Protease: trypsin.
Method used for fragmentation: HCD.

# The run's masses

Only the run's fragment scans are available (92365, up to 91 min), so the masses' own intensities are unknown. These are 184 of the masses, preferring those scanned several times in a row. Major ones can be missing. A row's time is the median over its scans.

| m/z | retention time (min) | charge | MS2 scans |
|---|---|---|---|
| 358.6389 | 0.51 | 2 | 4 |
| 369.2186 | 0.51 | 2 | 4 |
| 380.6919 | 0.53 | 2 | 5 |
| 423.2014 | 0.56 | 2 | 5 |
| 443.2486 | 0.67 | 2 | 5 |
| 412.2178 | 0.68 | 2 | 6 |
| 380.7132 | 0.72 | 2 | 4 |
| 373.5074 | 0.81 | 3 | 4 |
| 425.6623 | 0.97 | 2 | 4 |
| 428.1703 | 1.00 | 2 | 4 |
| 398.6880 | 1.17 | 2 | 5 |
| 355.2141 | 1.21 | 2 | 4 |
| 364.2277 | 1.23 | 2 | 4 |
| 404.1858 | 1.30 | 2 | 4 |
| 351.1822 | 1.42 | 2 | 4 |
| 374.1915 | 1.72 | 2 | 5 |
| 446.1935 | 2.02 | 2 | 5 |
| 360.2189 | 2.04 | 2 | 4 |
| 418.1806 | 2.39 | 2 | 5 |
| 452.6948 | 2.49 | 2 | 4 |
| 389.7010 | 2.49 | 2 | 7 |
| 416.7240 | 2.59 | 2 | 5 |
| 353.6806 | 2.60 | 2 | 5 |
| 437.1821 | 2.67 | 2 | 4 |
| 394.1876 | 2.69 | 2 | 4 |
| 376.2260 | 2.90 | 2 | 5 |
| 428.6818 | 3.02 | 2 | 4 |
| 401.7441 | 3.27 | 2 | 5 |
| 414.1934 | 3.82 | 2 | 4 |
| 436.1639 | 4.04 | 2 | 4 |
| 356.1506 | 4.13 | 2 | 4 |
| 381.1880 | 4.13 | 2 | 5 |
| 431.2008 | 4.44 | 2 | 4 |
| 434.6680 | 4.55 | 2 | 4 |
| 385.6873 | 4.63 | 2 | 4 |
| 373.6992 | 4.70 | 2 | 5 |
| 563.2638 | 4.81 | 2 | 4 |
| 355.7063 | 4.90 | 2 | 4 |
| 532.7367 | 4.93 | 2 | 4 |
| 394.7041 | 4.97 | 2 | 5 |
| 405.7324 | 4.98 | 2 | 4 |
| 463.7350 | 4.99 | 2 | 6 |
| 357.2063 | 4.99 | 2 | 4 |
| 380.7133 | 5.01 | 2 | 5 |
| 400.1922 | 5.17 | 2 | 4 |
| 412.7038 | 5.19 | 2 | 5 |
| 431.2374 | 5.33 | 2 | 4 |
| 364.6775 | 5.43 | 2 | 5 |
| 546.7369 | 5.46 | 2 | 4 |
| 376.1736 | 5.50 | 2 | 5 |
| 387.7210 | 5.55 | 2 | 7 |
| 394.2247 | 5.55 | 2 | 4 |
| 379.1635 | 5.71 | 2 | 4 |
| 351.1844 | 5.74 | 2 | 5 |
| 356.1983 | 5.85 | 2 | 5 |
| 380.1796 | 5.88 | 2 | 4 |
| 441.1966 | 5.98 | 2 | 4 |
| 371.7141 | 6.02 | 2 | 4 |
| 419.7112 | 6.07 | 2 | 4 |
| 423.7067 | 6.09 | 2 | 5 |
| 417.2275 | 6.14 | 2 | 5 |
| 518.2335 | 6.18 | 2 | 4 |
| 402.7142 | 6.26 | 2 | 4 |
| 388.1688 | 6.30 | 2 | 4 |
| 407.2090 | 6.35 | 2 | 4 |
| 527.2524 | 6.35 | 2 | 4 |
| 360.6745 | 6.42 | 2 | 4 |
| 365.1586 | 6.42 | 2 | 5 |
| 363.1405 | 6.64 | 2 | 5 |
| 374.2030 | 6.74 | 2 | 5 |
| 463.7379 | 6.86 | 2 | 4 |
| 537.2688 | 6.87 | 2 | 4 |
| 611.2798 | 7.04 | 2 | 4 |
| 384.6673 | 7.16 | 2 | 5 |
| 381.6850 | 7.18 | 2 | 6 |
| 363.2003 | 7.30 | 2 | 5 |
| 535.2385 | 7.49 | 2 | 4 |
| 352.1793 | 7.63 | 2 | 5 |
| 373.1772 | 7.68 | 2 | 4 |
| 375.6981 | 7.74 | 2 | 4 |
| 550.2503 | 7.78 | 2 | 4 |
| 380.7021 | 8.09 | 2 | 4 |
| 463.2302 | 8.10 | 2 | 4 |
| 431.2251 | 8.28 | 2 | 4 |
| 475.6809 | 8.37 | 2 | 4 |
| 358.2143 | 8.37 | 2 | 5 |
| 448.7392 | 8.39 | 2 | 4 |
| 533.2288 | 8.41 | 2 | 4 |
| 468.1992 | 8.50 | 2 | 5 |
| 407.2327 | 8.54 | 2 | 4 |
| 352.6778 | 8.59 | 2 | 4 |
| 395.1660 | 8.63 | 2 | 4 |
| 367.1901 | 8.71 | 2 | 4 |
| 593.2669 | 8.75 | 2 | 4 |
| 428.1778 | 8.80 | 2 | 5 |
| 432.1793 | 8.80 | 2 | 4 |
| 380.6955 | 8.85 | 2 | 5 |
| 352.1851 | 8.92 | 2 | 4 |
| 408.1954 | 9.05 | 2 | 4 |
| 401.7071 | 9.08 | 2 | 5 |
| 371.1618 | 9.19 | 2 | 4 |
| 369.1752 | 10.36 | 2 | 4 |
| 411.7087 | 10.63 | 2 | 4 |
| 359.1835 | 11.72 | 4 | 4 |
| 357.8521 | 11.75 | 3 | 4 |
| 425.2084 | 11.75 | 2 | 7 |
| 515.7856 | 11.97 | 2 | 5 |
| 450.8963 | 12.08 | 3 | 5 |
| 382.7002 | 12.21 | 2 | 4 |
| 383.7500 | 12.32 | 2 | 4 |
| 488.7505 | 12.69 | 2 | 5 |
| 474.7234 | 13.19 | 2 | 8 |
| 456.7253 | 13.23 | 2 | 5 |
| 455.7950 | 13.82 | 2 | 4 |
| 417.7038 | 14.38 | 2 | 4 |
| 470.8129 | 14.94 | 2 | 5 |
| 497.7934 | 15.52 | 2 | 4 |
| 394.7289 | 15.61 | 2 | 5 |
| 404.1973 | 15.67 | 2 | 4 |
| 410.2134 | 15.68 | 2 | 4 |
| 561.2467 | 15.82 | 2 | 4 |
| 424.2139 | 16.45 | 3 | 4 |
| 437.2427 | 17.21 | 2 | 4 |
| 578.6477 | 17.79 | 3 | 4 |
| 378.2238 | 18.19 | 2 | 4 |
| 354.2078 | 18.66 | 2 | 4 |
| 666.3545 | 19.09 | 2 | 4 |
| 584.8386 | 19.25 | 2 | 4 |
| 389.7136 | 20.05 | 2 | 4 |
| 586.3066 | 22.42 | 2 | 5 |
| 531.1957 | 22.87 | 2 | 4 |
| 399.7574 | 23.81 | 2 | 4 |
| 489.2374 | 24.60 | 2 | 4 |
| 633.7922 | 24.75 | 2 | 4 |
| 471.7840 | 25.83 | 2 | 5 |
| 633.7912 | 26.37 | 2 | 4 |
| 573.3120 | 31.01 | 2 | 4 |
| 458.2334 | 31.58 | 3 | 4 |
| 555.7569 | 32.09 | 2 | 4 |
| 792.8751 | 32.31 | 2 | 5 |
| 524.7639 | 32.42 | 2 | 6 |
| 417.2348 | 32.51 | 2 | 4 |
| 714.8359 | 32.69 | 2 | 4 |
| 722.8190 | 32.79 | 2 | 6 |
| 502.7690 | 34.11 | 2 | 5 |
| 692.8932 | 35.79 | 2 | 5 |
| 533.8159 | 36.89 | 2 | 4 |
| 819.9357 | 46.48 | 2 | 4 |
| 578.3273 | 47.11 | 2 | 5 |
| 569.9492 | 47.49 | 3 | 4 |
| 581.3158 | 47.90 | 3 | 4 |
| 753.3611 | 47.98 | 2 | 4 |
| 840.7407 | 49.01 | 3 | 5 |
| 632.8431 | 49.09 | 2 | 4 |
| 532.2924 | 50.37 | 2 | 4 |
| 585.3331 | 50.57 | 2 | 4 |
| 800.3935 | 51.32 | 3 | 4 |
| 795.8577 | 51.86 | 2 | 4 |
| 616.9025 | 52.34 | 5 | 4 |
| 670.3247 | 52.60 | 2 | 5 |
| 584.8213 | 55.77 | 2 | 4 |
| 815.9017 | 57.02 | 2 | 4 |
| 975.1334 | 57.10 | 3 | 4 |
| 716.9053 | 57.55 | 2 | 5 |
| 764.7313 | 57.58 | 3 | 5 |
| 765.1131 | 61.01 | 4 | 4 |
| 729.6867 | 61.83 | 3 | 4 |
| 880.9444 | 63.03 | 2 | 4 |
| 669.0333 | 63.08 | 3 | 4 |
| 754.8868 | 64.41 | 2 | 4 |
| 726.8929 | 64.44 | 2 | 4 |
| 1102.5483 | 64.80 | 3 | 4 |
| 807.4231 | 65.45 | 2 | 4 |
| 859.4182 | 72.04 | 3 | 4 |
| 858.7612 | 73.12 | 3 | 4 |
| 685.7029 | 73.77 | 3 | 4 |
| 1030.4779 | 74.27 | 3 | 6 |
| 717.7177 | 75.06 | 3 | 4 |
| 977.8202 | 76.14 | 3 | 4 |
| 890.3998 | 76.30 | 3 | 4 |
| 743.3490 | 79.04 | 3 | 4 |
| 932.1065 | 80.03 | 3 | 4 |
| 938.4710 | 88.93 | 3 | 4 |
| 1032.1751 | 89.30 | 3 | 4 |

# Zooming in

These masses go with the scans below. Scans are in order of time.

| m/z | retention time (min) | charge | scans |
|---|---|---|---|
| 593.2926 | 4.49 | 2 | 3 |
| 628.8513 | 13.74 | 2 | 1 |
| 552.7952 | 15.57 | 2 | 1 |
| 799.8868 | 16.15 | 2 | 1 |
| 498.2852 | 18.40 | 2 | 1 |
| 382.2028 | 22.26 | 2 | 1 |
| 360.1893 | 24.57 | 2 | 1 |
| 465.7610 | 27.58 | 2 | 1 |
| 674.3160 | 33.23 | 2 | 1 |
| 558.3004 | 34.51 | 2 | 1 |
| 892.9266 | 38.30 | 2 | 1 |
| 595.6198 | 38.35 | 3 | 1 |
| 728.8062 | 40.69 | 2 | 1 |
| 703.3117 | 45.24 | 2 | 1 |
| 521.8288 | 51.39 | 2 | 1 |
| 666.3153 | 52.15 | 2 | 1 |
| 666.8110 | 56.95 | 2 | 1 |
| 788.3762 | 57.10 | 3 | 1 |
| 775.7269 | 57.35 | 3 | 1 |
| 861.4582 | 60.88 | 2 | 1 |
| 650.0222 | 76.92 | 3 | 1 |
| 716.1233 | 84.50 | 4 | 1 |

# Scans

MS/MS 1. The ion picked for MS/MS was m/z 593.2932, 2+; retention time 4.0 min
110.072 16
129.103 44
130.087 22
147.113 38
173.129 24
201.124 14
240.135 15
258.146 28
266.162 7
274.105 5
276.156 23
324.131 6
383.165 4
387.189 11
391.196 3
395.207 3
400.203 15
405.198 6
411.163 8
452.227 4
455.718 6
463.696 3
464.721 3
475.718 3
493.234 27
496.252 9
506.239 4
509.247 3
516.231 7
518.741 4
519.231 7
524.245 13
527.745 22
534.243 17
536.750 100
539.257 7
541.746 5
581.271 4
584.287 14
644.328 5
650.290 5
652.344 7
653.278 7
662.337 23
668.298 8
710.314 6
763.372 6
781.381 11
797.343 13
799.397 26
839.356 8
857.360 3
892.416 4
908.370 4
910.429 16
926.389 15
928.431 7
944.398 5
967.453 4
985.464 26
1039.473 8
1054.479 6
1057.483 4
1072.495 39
Possible peptides:
1. ISGEHKEEEK	99%
Peaks accounted for:
immonium H: 110.072
y1-H2O: 129.103
y1-NH3: 130.087
y1: 147.113
a2: 173.129
b2: 201.124
b3-H2O: 240.135
b3: 258.146
int HK: 266.162
int SGE: 274.105
y2: 276.156
int GEH: 324.131
b4: 387.189
b7++: 391.196
int EHK: 395.207
y6++: 400.203
y3: 405.198
int SGEH: 411.163
int GEHK: 452.227
b8++: 455.718
y7++: 464.721
y8++: 493.234
a5: 496.252
b5-H2O: 506.239
y4-H2O: 516.231
b5: 524.245
y9-H2O++: 527.745
y4: 534.243
y9++: 536.750
p-H2O++: 584.287
y5-H2O: 644.328
b6: 652.344
y5: 662.337
b7-H2O: 763.372
b7: 781.381
y6: 799.397
b8-H2O: 892.416
b8: 910.429
y7: 928.431
y8-H2O: 967.453
y8: 985.464
b9: 1039.473
y9-H2O: 1054.479
y9: 1072.495

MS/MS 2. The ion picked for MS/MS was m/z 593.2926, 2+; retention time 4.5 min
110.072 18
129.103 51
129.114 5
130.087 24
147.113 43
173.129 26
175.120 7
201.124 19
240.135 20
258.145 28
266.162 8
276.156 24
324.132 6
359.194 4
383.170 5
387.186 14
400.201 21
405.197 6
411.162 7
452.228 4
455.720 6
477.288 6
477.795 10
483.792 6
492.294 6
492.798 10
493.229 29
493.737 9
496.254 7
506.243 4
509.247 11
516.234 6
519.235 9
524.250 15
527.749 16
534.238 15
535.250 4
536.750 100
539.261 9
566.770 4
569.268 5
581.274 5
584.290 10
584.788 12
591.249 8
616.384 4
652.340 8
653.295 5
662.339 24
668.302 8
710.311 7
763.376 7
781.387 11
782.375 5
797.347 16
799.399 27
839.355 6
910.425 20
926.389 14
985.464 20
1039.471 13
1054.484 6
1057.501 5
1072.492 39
The same precursor as scan 1. Recurring here: that scan's y4, y5, y6, y6++, y8, y8++, y9 and y9++.
Possible peptides:
1. ISGEHKEEEK	99%
Peaks accounted for:
immonium H: 110.072
y1-H2O: 129.103
y1-NH3: 130.087
y1: 147.113
a2: 173.129
b2: 201.124
b3-H2O: 240.135
b3: 258.145
int HK: 266.162
y2: 276.156
int GEH: 324.132
a4: 359.194
b4: 387.186
y6++: 400.201
y3: 405.197
int SGEH: 411.162
int GEHK: 452.228
b8++: 455.720
y8++: 493.229
a5: 496.254
b5-H2O: 506.243
y4-H2O: 516.234
b5: 524.250
y9-H2O++: 527.749
y4: 534.238
y9++: 536.750
p-H2O++: 584.290
p-NH3++: 584.788
b6: 652.340
y5: 662.339
b7-H2O: 763.376
b7: 781.387
y6-NH3: 782.375
y6: 799.399
b8: 910.425
y8: 985.464
b9: 1039.471
y9-H2O: 1054.484
y9: 1072.492

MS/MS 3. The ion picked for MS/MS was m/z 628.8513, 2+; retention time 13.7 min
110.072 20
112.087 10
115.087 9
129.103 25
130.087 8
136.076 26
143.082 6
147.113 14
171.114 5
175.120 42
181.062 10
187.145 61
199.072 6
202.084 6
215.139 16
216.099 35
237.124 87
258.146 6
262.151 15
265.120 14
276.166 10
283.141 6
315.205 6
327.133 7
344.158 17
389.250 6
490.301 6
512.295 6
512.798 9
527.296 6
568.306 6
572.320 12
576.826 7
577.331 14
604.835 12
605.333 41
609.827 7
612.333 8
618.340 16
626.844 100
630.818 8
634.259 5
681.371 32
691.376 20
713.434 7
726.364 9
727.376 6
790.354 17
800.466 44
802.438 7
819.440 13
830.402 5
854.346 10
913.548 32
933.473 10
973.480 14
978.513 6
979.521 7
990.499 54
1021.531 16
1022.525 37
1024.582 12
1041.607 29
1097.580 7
Possible peptides:
1. SQQISARPIEK	99%
Peaks accounted for:
immonium R-NH3: 112.087
y1-H2O: 129.103
y1-NH3: 130.087
y1: 147.113
b2-NH3: 199.072
b2: 216.099
y2-H2O: 258.146
b3-NH3: 327.133
b3: 344.158
y9-NH3++: 512.798
y10-NH3++: 576.826
y6: 713.434
y7: 800.466
y8: 913.548
y9-NH3: 1024.582
y9: 1041.607

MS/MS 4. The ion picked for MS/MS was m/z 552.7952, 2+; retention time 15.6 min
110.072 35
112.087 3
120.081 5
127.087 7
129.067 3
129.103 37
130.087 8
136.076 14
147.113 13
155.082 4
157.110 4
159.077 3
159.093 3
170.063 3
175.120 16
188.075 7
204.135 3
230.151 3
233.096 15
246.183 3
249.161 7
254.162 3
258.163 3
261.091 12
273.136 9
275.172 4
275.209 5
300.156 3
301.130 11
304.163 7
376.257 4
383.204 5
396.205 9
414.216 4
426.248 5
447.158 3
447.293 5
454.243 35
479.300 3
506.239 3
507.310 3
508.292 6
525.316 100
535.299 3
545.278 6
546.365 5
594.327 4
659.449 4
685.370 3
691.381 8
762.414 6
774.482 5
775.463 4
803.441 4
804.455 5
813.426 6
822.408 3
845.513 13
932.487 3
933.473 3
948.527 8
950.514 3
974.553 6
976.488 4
Possible peptides:
1. HYLPN[+0.9840]GFKK	90%
Peaks accounted for:
immonium H: 110.072
immonium F: 120.081
y1-H2O: 129.103
y1-NH3: 130.087
immonium Y: 136.076
y1: 147.113
a2: 273.136
y2: 275.209
b2: 301.130
b3-H2O: 396.205
b3: 414.216
y4: 479.300
int PN[+0.9840]GFK: 545.278
y5: 594.327
y6: 691.381

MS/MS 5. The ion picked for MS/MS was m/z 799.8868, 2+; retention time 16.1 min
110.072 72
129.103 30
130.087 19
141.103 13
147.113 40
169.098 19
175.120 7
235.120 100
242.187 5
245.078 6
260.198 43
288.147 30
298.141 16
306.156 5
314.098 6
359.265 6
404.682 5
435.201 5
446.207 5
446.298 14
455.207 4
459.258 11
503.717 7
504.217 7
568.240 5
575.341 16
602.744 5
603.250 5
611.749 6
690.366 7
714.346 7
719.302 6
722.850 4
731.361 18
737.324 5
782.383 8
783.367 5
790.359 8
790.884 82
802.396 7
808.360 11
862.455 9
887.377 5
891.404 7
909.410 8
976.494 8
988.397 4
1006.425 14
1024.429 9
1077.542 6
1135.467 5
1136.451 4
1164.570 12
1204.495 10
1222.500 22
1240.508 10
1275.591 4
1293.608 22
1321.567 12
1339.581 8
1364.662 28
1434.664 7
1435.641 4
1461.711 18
Possible peptides:
1. HPAESTNATDESVLK	99%
Peaks accounted for:
immonium H: 110.072
y1-H2O: 129.103
y1-NH3: 130.087
int PA-CO: 141.103
y1: 147.113
int PA: 169.098
b2: 235.120
y2-H2O: 242.187
int DE: 245.078
y2: 260.198
b3-H2O: 288.147
int PAE: 298.141
b3: 306.156
y3: 359.265
b8++: 404.682
b4: 435.201
b9-H2O++: 446.207
y4: 446.298
b9++: 455.207
b10-H2O++: 503.717
b5-H2O: 504.217
b11-H2O++: 568.240
y5: 575.341
b12-H2O++: 611.749
y6: 690.366
y14-NH3++: 722.850
y14++: 731.361
b7: 737.324
b8-H2O: 790.359
p-H2O++: 790.884
b8: 808.360
y8: 862.455
b9-H2O: 891.404
b9: 909.410
y9: 976.494
b10-H2O: 1006.425
b10: 1024.429
y10: 1077.542
b11-H2O: 1135.467
b11-NH3: 1136.451
y11: 1164.570
b12-H2O: 1222.500
b12: 1240.508
y12: 1293.608
b13-H2O: 1321.567
b13: 1339.581
y13: 1364.662
b14-H2O: 1434.664
b14-NH3: 1435.641
y14: 1461.711

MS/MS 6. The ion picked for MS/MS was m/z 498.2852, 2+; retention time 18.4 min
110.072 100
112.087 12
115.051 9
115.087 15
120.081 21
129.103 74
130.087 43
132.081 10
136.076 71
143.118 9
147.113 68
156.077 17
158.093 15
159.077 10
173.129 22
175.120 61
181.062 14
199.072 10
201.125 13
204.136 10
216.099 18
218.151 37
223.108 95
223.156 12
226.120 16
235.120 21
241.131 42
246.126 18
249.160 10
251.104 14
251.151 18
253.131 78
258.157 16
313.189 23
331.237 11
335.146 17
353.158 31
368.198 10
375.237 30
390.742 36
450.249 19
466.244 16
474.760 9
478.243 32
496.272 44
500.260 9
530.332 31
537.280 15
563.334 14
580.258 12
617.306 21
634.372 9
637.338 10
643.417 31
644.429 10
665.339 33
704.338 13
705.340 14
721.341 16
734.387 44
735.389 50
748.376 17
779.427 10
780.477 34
Possible peptides:
1. SQHLAQIAK	99%
Peaks accounted for:
immonium H: 110.072
y1-H2O: 129.103
y1-NH3: 130.087
y1: 147.113
b2-NH3: 199.072
y2-NH3: 201.125
b2: 216.099
y2: 218.151
int LAQ: 313.189
y3: 331.237
b3-H2O: 335.146
b3: 353.158
y7++: 390.742
int QHLA: 450.249
b4: 466.244
y5: 530.332
b5: 537.280
y6: 643.417
b6: 665.339
y7: 780.477

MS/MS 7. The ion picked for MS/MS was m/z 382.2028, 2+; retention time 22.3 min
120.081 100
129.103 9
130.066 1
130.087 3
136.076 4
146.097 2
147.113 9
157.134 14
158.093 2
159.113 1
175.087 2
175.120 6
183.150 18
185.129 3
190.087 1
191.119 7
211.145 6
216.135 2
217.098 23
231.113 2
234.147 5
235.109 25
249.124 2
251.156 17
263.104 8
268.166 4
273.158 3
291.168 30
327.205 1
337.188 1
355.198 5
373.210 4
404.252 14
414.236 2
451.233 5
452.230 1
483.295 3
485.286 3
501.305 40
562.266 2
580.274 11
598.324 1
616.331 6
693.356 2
Possible peptides:
1. FDPIGSK	98%
Peaks accounted for:
immonium F: 120.081
y1-H2O: 129.103
y1-NH3: 130.087
y1: 147.113
int PI-CO: 183.150
int PI: 211.145
y2-H2O: 216.135
y2: 234.147
a2: 235.109
y5++: 251.156
b2: 263.104
int PIG: 268.166
y3-H2O: 273.158
y3: 291.168
int PIGS: 355.198
y4: 404.252
y5-H2O: 483.295
y5: 501.305
y6-H2O: 598.324
y6: 616.331

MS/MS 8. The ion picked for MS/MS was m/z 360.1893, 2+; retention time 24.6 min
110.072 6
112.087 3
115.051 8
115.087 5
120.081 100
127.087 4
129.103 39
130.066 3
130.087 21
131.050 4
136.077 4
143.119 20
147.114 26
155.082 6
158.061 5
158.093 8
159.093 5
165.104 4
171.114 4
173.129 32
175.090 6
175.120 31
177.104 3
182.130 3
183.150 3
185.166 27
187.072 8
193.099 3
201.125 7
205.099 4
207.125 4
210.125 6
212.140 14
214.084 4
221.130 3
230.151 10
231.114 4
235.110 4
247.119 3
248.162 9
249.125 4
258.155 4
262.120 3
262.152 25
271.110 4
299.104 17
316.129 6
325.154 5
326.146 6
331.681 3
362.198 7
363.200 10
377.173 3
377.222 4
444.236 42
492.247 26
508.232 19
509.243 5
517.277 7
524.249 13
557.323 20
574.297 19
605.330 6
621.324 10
Possible peptides:
1. GGLD[-18.0106]FTK	50%
2. GGLDFT[-18.0106]K	35%
These differ only in where the modification sits.
Fragments explained for the leading candidate:
b2: 115.051
immonium F: 120.081
y1-H2O: 129.103
y1-NH3: 130.087
y1: 147.114
b3-H2O: 210.125
y2-H2O: 230.151
y2: 248.162
b4: 325.154
y6++: 331.681
y3-H2O: 377.222
y4: 492.247
y5: 605.330

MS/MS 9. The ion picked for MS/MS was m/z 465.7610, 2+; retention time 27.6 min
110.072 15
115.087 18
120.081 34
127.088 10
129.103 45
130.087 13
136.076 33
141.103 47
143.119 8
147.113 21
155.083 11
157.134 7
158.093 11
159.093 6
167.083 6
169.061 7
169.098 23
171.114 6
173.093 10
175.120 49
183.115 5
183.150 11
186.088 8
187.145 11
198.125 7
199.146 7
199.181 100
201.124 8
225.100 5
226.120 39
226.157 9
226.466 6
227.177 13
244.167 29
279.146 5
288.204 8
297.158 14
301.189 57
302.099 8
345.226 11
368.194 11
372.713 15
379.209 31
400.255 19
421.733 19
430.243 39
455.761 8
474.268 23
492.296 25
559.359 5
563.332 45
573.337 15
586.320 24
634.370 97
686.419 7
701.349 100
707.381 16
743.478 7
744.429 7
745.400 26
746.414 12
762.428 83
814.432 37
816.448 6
Possible peptides:
1. APQAALGFR	99%
Peaks accounted for:
immonium F: 120.081
a2: 141.103
y1-NH3: 158.093
b2: 169.098
y1: 175.120
b3-H2O: 279.146
b3: 297.158
b4: 368.194
y3: 379.209
y8-NH3++: 421.733
y8++: 430.243
y4: 492.296
y5: 563.332
y6: 634.370
y7-NH3: 745.400
y7: 762.428

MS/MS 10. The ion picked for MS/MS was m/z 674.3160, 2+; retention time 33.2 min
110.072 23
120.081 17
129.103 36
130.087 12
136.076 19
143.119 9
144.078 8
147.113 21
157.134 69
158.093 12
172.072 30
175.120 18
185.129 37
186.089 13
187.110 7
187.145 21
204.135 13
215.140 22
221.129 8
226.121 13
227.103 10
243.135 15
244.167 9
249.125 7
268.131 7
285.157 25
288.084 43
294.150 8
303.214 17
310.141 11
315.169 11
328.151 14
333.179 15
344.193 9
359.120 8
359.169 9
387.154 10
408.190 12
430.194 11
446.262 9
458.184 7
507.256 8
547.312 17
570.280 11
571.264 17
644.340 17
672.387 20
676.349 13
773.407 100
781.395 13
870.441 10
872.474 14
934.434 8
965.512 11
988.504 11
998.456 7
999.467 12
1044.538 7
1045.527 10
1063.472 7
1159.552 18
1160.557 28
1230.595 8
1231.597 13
Possible peptides:
1. NGLETYVYNM[+15.9949]K	99%
Peaks accounted for:
y1-H2O: 129.103
y1-NH3: 130.087
immonium Y: 136.076
a2: 144.078
y1: 147.113
b2: 172.072
b3-NH3: 268.131
b3: 285.157
y2: 294.150
y3-CH4SO: 344.193
y3: 408.190
y4-CH4SO: 507.256
y4: 571.264
y7-CH4SO: 870.441
y7: 934.434
y8: 1063.472
y9-NH3: 1159.552

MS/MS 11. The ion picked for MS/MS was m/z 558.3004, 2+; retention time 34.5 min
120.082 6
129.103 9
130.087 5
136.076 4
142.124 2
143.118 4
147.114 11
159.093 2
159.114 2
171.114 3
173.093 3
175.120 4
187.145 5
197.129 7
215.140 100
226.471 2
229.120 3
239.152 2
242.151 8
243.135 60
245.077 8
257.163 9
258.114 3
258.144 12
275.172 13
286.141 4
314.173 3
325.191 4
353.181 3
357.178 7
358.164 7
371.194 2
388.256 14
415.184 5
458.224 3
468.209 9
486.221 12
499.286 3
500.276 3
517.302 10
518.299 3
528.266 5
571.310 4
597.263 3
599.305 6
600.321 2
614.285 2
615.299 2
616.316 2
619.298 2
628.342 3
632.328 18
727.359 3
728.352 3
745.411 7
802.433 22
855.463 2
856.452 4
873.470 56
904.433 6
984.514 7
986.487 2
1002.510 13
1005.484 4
Possible peptides:
1. LEAGLDELQK	99%
Peaks accounted for:
y1-H2O: 129.103
y1-NH3: 130.087
int GL-CO: 143.118
y1: 147.114
int GL: 171.114
a2: 215.140
int LD: 229.120
int LQ: 242.151
b2: 243.135
int DE: 245.077
y2-H2O: 257.163
y2-NH3: 258.144
y2: 275.172
int GLD: 286.141
b3: 314.173
b4-H2O: 353.181
int AGLD: 357.178
int LDE: 358.164
b4: 371.194
y3: 388.256
int GLDE: 415.184
int DELQ: 486.221
y4-H2O: 499.286
y4-NH3: 500.276
y4: 517.302
a6: 571.310
b6: 599.305
y5-NH3: 615.299
y5: 632.328
b7: 728.352
y6: 745.411
y7: 802.433
y8-H2O: 855.463
y8-NH3: 856.452
y8: 873.470
y9: 1002.510

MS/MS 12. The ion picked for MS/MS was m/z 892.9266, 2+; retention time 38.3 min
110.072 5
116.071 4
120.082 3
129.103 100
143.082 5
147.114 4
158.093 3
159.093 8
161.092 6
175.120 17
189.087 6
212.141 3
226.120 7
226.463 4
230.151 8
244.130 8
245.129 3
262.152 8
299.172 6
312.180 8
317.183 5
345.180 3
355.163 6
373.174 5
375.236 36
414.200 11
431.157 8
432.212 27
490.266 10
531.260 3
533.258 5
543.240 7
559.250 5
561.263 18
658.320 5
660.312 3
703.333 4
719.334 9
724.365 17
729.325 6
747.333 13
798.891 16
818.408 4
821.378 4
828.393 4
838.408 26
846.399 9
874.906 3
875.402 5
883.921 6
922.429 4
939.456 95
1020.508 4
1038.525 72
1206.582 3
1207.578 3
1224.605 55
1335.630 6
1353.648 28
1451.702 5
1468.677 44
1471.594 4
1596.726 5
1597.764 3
Possible peptides:
1. STKDEWVTNYADLSR	99%
Peaks accounted for:
y1-NH3: 158.093
immonium W: 159.093
a2: 161.092
y1: 175.120
b2: 189.087
int TK-H2O: 212.141
int TK: 230.151
int KD: 244.130
y2-NH3: 245.129
y2: 262.152
b3-H2O: 299.172
b3: 317.183
int TKD: 345.180
int KDE-H2O: 355.163
int KDE: 373.174
y3: 375.236
b4-H2O: 414.200
int DEW: 431.157
b4: 432.212
y4: 490.266
b5-H2O: 543.240
int KDEW: 559.250
a6: 719.334
y6: 724.365
b6-H2O: 729.325
b6: 747.333
y13++: 798.891
a7: 818.408
y7-NH3: 821.378
b7-H2O: 828.393
y7: 838.408
b7: 846.399
p-H2O++: 883.921
y8-NH3: 922.429
y8: 939.456
y9-H2O: 1020.508
y9: 1038.525
y10-NH3: 1207.578
y10: 1224.605
y11-H2O: 1335.630
y11: 1353.648
y12: 1468.677

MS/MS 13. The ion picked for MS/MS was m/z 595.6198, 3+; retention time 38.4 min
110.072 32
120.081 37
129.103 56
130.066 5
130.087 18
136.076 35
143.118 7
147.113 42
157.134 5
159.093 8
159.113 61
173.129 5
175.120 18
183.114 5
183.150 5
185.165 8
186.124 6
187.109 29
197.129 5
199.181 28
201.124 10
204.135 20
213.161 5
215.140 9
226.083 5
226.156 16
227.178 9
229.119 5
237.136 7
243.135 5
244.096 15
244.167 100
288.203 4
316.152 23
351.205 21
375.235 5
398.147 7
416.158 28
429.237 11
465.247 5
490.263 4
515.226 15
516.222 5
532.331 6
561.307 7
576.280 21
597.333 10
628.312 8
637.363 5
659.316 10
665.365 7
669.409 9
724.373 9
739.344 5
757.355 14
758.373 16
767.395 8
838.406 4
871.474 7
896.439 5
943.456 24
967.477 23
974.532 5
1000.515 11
The same neutral mass as scan 12, in a different charge state and at about the same time. The peaks in common include scan 12's y1, y3, y4, y6 and y7.
Possible peptides:
1. STKDEWVTNYADLSR	90%
Peaks accounted for:
immonium Y: 136.076
b3++: 159.093
y1: 175.120
y3: 375.235
y4: 490.263
y5: 561.307
y6: 724.373
y7: 838.406

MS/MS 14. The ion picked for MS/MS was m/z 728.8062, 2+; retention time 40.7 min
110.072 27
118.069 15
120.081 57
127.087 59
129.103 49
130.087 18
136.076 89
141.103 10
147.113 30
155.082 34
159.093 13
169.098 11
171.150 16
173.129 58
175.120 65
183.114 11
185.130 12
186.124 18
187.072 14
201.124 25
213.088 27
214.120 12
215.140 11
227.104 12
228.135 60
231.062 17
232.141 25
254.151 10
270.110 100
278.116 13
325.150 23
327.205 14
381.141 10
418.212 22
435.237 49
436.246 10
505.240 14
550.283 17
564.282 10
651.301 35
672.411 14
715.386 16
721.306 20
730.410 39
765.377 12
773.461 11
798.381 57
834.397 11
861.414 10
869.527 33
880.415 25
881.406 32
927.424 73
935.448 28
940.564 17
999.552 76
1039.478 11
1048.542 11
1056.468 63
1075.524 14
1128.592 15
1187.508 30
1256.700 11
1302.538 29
Possible peptides:
1. GPDMEEFSEPYR	99%
Peaks accounted for:
immonium F: 120.081
a2: 127.087
immonium Y: 136.076
b2: 155.082
y1: 175.120
int PD: 213.088
int EP: 227.104
b3: 270.110
y3-NH3: 418.212
y3: 435.237
y4: 564.282
y6: 798.381
y7: 927.424
y8: 1056.468
y9: 1187.508
y10: 1302.538
Likely interfering peptide: GGYEITITDASDGR, charge 2, m/z 727.84; its peaks: y2 232.141, b3 278.116, y5 505.240, y8 834.397, y9 935.448

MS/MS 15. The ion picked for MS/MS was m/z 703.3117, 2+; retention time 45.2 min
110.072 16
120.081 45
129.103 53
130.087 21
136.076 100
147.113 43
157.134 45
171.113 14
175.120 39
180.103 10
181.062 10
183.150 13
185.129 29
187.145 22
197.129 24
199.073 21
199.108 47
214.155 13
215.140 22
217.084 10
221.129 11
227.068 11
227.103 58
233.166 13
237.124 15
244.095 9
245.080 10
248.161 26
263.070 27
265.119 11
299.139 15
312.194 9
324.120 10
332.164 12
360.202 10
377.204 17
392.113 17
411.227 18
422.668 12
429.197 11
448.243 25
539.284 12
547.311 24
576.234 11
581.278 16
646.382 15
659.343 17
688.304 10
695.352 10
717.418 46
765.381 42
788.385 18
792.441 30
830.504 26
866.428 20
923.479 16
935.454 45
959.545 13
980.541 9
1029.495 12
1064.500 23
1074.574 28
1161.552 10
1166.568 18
Possible peptides:
1. EDPEFETFYTK	99%
Peaks accounted for:
immonium F: 120.081
y1-H2O: 129.103
y1-NH3: 130.087
immonium Y: 136.076
y1: 147.113
a2: 217.084
b2-H2O: 227.068
b2: 245.080
y2: 248.161
b3-H2O: 324.120
y3: 411.227
y9++: 581.278
y5: 659.343
y6: 788.385
y7: 935.454
y8: 1064.500
y9: 1161.552

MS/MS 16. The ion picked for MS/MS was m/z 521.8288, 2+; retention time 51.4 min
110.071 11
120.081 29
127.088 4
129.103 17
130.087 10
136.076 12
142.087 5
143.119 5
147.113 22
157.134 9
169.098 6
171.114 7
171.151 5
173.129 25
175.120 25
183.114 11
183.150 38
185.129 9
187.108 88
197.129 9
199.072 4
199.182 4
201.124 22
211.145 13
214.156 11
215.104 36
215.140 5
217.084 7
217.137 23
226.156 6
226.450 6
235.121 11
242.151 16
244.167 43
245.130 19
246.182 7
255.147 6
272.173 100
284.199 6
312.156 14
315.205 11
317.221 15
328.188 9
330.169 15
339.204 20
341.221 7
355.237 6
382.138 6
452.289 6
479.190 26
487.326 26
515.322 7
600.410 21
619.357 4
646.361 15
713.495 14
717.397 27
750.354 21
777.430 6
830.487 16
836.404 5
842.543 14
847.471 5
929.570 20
Possible peptides:
1. LSELLGIAVK	99%
Peaks accounted for:
y1-H2O: 129.103
y1-NH3: 130.087
y1: 147.113
a2: 173.129
b2-H2O: 183.114
b2: 201.124
int GIA: 242.151
y5++: 244.167
y2: 246.182
int LLG: 284.199
b3-H2O: 312.156
y3: 317.221
b3: 330.169
int GIAV: 341.221
int LGIA: 355.237
y5: 487.326
y6: 600.410
y7: 713.495
y8: 842.543
y9: 929.570

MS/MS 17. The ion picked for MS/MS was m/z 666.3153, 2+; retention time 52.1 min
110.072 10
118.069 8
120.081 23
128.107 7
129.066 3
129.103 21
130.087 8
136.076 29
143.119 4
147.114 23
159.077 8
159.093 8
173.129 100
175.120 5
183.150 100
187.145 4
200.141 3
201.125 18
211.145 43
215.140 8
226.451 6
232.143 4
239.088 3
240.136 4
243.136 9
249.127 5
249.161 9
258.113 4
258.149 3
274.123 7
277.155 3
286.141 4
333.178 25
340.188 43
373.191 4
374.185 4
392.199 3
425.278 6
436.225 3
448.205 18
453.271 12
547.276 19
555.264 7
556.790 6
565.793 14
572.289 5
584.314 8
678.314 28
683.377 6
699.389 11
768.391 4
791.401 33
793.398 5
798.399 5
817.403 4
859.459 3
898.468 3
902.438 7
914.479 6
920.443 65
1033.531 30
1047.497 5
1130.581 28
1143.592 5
Relative to scan 10, the neutral mass is about 16.00 Da lighter. Shared peaks include that scan's y1. Moved by the same mass: scan 10's y3 to 392.199, y4 to 555.264.
Possible peptides:
1. NGLETYVYNMK	90%
Peaks accounted for:
y1-H2O: 129.103
y1-NH3: 130.087
immonium Y: 136.076
y1: 147.114
y3: 392.199
y4: 555.264
b6: 678.314
y6: 817.403
y8: 1047.497

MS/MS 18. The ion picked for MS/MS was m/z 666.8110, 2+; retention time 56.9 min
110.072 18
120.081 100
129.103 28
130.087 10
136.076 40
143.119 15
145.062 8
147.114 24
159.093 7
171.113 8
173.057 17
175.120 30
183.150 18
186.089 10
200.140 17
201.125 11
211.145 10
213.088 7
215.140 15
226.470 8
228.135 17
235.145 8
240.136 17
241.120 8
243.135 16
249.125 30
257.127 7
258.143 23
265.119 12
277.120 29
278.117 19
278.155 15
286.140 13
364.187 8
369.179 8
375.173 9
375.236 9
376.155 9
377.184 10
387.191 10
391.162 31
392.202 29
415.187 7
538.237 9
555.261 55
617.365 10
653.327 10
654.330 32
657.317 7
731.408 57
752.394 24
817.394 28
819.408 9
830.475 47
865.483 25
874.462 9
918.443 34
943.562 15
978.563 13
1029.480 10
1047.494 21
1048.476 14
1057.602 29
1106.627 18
Relative to scan 17, the neutral mass is about 0.99 Da heavier. Recurring here: scan 17's y1, y3, y4, y6 and y8.
Possible peptides:
1. N[+0.9840]GLETYVYNMK	98%
Peaks accounted for:
y1-H2O: 129.103
y1-NH3: 130.087
immonium Y: 136.076
a2: 145.062
y1: 147.114
b2: 173.057
a3: 258.143
y2: 278.155
b3: 286.140
int TYV: 364.187
y3-NH3: 375.173
int VYN: 377.184
a4: 387.191
y3: 392.202
b4: 415.187
y4-NH3: 538.237
y4: 555.261
y5: 654.330
y6: 817.394
y7: 918.443
y8-H2O: 1029.480
y8: 1047.494

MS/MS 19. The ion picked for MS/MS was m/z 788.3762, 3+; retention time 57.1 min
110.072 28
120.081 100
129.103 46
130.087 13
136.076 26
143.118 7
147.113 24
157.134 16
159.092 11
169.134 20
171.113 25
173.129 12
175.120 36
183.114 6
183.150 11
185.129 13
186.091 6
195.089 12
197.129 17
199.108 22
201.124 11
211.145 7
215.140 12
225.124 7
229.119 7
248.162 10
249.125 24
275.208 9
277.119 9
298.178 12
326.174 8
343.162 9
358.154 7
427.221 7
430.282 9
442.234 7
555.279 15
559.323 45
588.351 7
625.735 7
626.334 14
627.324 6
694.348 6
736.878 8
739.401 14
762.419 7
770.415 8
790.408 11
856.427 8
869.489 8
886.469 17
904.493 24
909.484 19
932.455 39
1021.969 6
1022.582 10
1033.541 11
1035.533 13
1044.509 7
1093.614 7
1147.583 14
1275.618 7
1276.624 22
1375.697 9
Possible peptides: unknown

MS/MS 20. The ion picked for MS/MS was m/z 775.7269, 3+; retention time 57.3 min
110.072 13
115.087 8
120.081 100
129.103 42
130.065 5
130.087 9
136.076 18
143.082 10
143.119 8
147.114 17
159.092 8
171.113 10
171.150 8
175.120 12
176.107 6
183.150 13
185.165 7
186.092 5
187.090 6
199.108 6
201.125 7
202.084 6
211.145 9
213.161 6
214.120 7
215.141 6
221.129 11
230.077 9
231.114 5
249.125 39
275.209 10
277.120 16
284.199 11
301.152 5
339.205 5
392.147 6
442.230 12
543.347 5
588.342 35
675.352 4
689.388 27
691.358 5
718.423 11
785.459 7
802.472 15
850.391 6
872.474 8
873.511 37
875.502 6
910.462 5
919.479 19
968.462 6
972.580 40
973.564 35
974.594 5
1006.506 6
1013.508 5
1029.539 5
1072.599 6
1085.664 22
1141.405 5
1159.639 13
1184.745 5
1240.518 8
Possible peptides:
1. FEDNFDATSNVIVAITPTDKK	99%
Peaks accounted for:
immonium F: 120.081
y1-H2O: 129.103
y1-NH3: 130.087
int VA-CO: 143.119
y1: 147.114
int VA: 171.113
int VI-CO: 185.165
int TP: 199.108
int SN: 202.084
int VI: 213.161
int NV: 214.120
int IT: 215.141
int DN: 230.077
a2: 249.125
y2: 275.209
b2: 277.120
int IVA: 284.199
int SNV: 301.152
b3: 392.147
int PTDK: 442.230
y5: 588.342
y6: 689.388
y7: 802.472
y8: 873.511
y9: 972.580
y10: 1085.664
b11: 1240.518

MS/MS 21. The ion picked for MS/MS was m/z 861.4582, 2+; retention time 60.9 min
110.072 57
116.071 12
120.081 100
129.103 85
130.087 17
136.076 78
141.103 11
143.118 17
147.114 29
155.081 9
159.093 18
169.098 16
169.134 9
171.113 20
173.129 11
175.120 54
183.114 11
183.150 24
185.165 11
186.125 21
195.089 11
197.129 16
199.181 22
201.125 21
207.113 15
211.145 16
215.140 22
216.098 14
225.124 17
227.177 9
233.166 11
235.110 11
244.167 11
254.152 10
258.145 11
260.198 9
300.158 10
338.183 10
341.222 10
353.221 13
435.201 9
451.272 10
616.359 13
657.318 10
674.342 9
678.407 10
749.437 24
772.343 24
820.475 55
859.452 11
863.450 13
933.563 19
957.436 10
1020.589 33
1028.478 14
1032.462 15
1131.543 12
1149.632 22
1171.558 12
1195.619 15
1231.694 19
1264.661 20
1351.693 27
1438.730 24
Possible peptides:
1. LGLSSDESIAAQVLYR	99%
Peaks accounted for:
immonium Y: 136.076
a2: 143.118
b2: 171.113
y1: 175.120
int GLS: 258.145
y2: 338.183
int QVL: 341.222
b4-H2O: 353.221
y3: 451.272
y5: 678.407
y6: 749.437
y7: 820.475
y8: 933.563
y9: 1020.589
y10: 1149.632
y11: 1264.661
y12: 1351.693
y13: 1438.730

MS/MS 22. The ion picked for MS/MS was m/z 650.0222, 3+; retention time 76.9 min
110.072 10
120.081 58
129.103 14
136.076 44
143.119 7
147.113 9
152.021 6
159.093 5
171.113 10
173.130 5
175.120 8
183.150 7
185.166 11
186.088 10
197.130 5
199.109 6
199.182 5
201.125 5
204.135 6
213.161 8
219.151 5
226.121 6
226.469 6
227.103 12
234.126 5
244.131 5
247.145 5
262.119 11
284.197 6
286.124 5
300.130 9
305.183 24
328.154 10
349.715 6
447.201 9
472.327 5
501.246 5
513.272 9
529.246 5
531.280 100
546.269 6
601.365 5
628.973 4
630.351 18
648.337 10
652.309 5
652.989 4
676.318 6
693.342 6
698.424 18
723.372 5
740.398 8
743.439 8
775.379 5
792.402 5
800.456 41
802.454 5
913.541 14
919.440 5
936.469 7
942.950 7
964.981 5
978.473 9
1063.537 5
Possible peptides:
1. ANNFVFVSGVLGLVPETGK	99%
Peaks accounted for:
immonium F: 120.081
y1-H2O: 129.103
int LG-CO: 143.119
y1: 147.113
int LG: 171.113
int VL-CO: 185.166
b2: 186.088
int VP: 197.130
int PE-CO: 199.109
y2: 204.135
int VL: 213.161
int FV-CO: 219.151
int VSG-H2O: 226.121
int PE: 227.103
int NF-CO: 234.126
int VSG: 244.131
int FV: 247.145
int NF: 262.119
int LGL: 284.197
b3: 300.130
y3: 305.183
int PET: 328.154
b4: 447.201
y5-H2O: 513.272
b5-NH3: 529.246
y5: 531.280
b5: 546.269
y6: 630.351
b6-NH3: 676.318
b6: 693.342
y7: 743.439
b7-NH3: 775.379
b7: 792.402
y8: 800.456
y9: 913.541
b9-NH3: 919.440
b9: 936.469

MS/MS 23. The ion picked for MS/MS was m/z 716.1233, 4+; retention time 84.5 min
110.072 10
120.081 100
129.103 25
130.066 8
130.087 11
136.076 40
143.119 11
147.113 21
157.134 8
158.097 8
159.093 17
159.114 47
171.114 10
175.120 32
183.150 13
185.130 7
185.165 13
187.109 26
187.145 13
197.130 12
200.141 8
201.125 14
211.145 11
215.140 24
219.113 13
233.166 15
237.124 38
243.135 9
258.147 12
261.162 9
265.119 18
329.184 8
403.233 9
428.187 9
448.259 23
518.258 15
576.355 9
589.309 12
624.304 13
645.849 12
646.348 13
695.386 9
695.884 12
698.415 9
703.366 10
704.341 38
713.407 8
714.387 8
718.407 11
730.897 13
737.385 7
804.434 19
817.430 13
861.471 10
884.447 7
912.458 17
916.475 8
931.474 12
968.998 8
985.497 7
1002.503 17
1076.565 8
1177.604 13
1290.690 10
Possible peptides:
1. TYYLTIEQEIFAVLTDTFHKPGFK	99%
Peaks accounted for:
immonium H: 110.072
immonium F: 120.081
y1-H2O: 129.103
y1-NH3: 130.087
immonium Y: 136.076
int AV-CO: 143.119
y1: 147.113
int AV: 171.114
int LT-CO: 187.145
int LT-H2O: 197.130
int LT: 215.140
int FA: 219.113
int IF-CO: 233.166
a2: 237.124
int IE: 243.135
int IF: 261.162
b2: 265.119
b3: 428.187
y4: 448.259
y5: 576.355
y10++: 589.309
b5-H2O: 624.304
y11++: 645.849
y11++ M+1: 646.348
y12++: 695.386
y12++ M+1: 695.884
y6: 713.407
y13++: 730.897
b6-H2O: 737.385
y14++: 804.434
b7: 884.447
y16-H2O++: 916.475
y9: 1076.565
y10: 1177.604
y11: 1290.690

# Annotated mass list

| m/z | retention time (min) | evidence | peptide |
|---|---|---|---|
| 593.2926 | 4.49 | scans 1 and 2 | ISGEHKEEEK |
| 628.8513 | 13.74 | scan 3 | SQQISARPIEK |
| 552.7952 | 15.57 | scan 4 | HYLPN[+0.9840]GFKK |
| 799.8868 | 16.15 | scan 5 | HPAESTNATDESVLK |
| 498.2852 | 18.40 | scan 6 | SQHLAQIAK |
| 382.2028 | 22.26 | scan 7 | FDPIGSK |
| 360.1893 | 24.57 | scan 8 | GGLD[-18.0106]FTK (site uncertain) |
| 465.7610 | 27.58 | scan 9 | APQAALGFR |
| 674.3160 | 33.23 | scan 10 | NGLETYVYNM[+15.9949]K |
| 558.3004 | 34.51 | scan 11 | LEAGLDELQK |
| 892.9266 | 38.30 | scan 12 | STKDEWVTNYADLSR |
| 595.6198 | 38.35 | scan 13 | STKDEWVTNYADLSR |
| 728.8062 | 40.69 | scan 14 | GPDMEEFSEPYR |
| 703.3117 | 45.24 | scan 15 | EDPEFETFYTK |
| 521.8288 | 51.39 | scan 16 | LSELLGIAVK |
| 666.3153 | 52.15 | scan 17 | NGLETYVYNMK |
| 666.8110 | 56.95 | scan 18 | N[+0.9840]GLETYVYNMK |
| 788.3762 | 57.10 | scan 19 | unknown |
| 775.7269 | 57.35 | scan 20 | FEDNFDATSNVIVAITPTDKK |
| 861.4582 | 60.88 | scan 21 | LGLSSDESIAAQVLYR |
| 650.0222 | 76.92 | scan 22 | ANNFVFVSGVLGLVPETGK |
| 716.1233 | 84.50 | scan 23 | TYYLTIEQEIFAVLTDTFHKPGFK |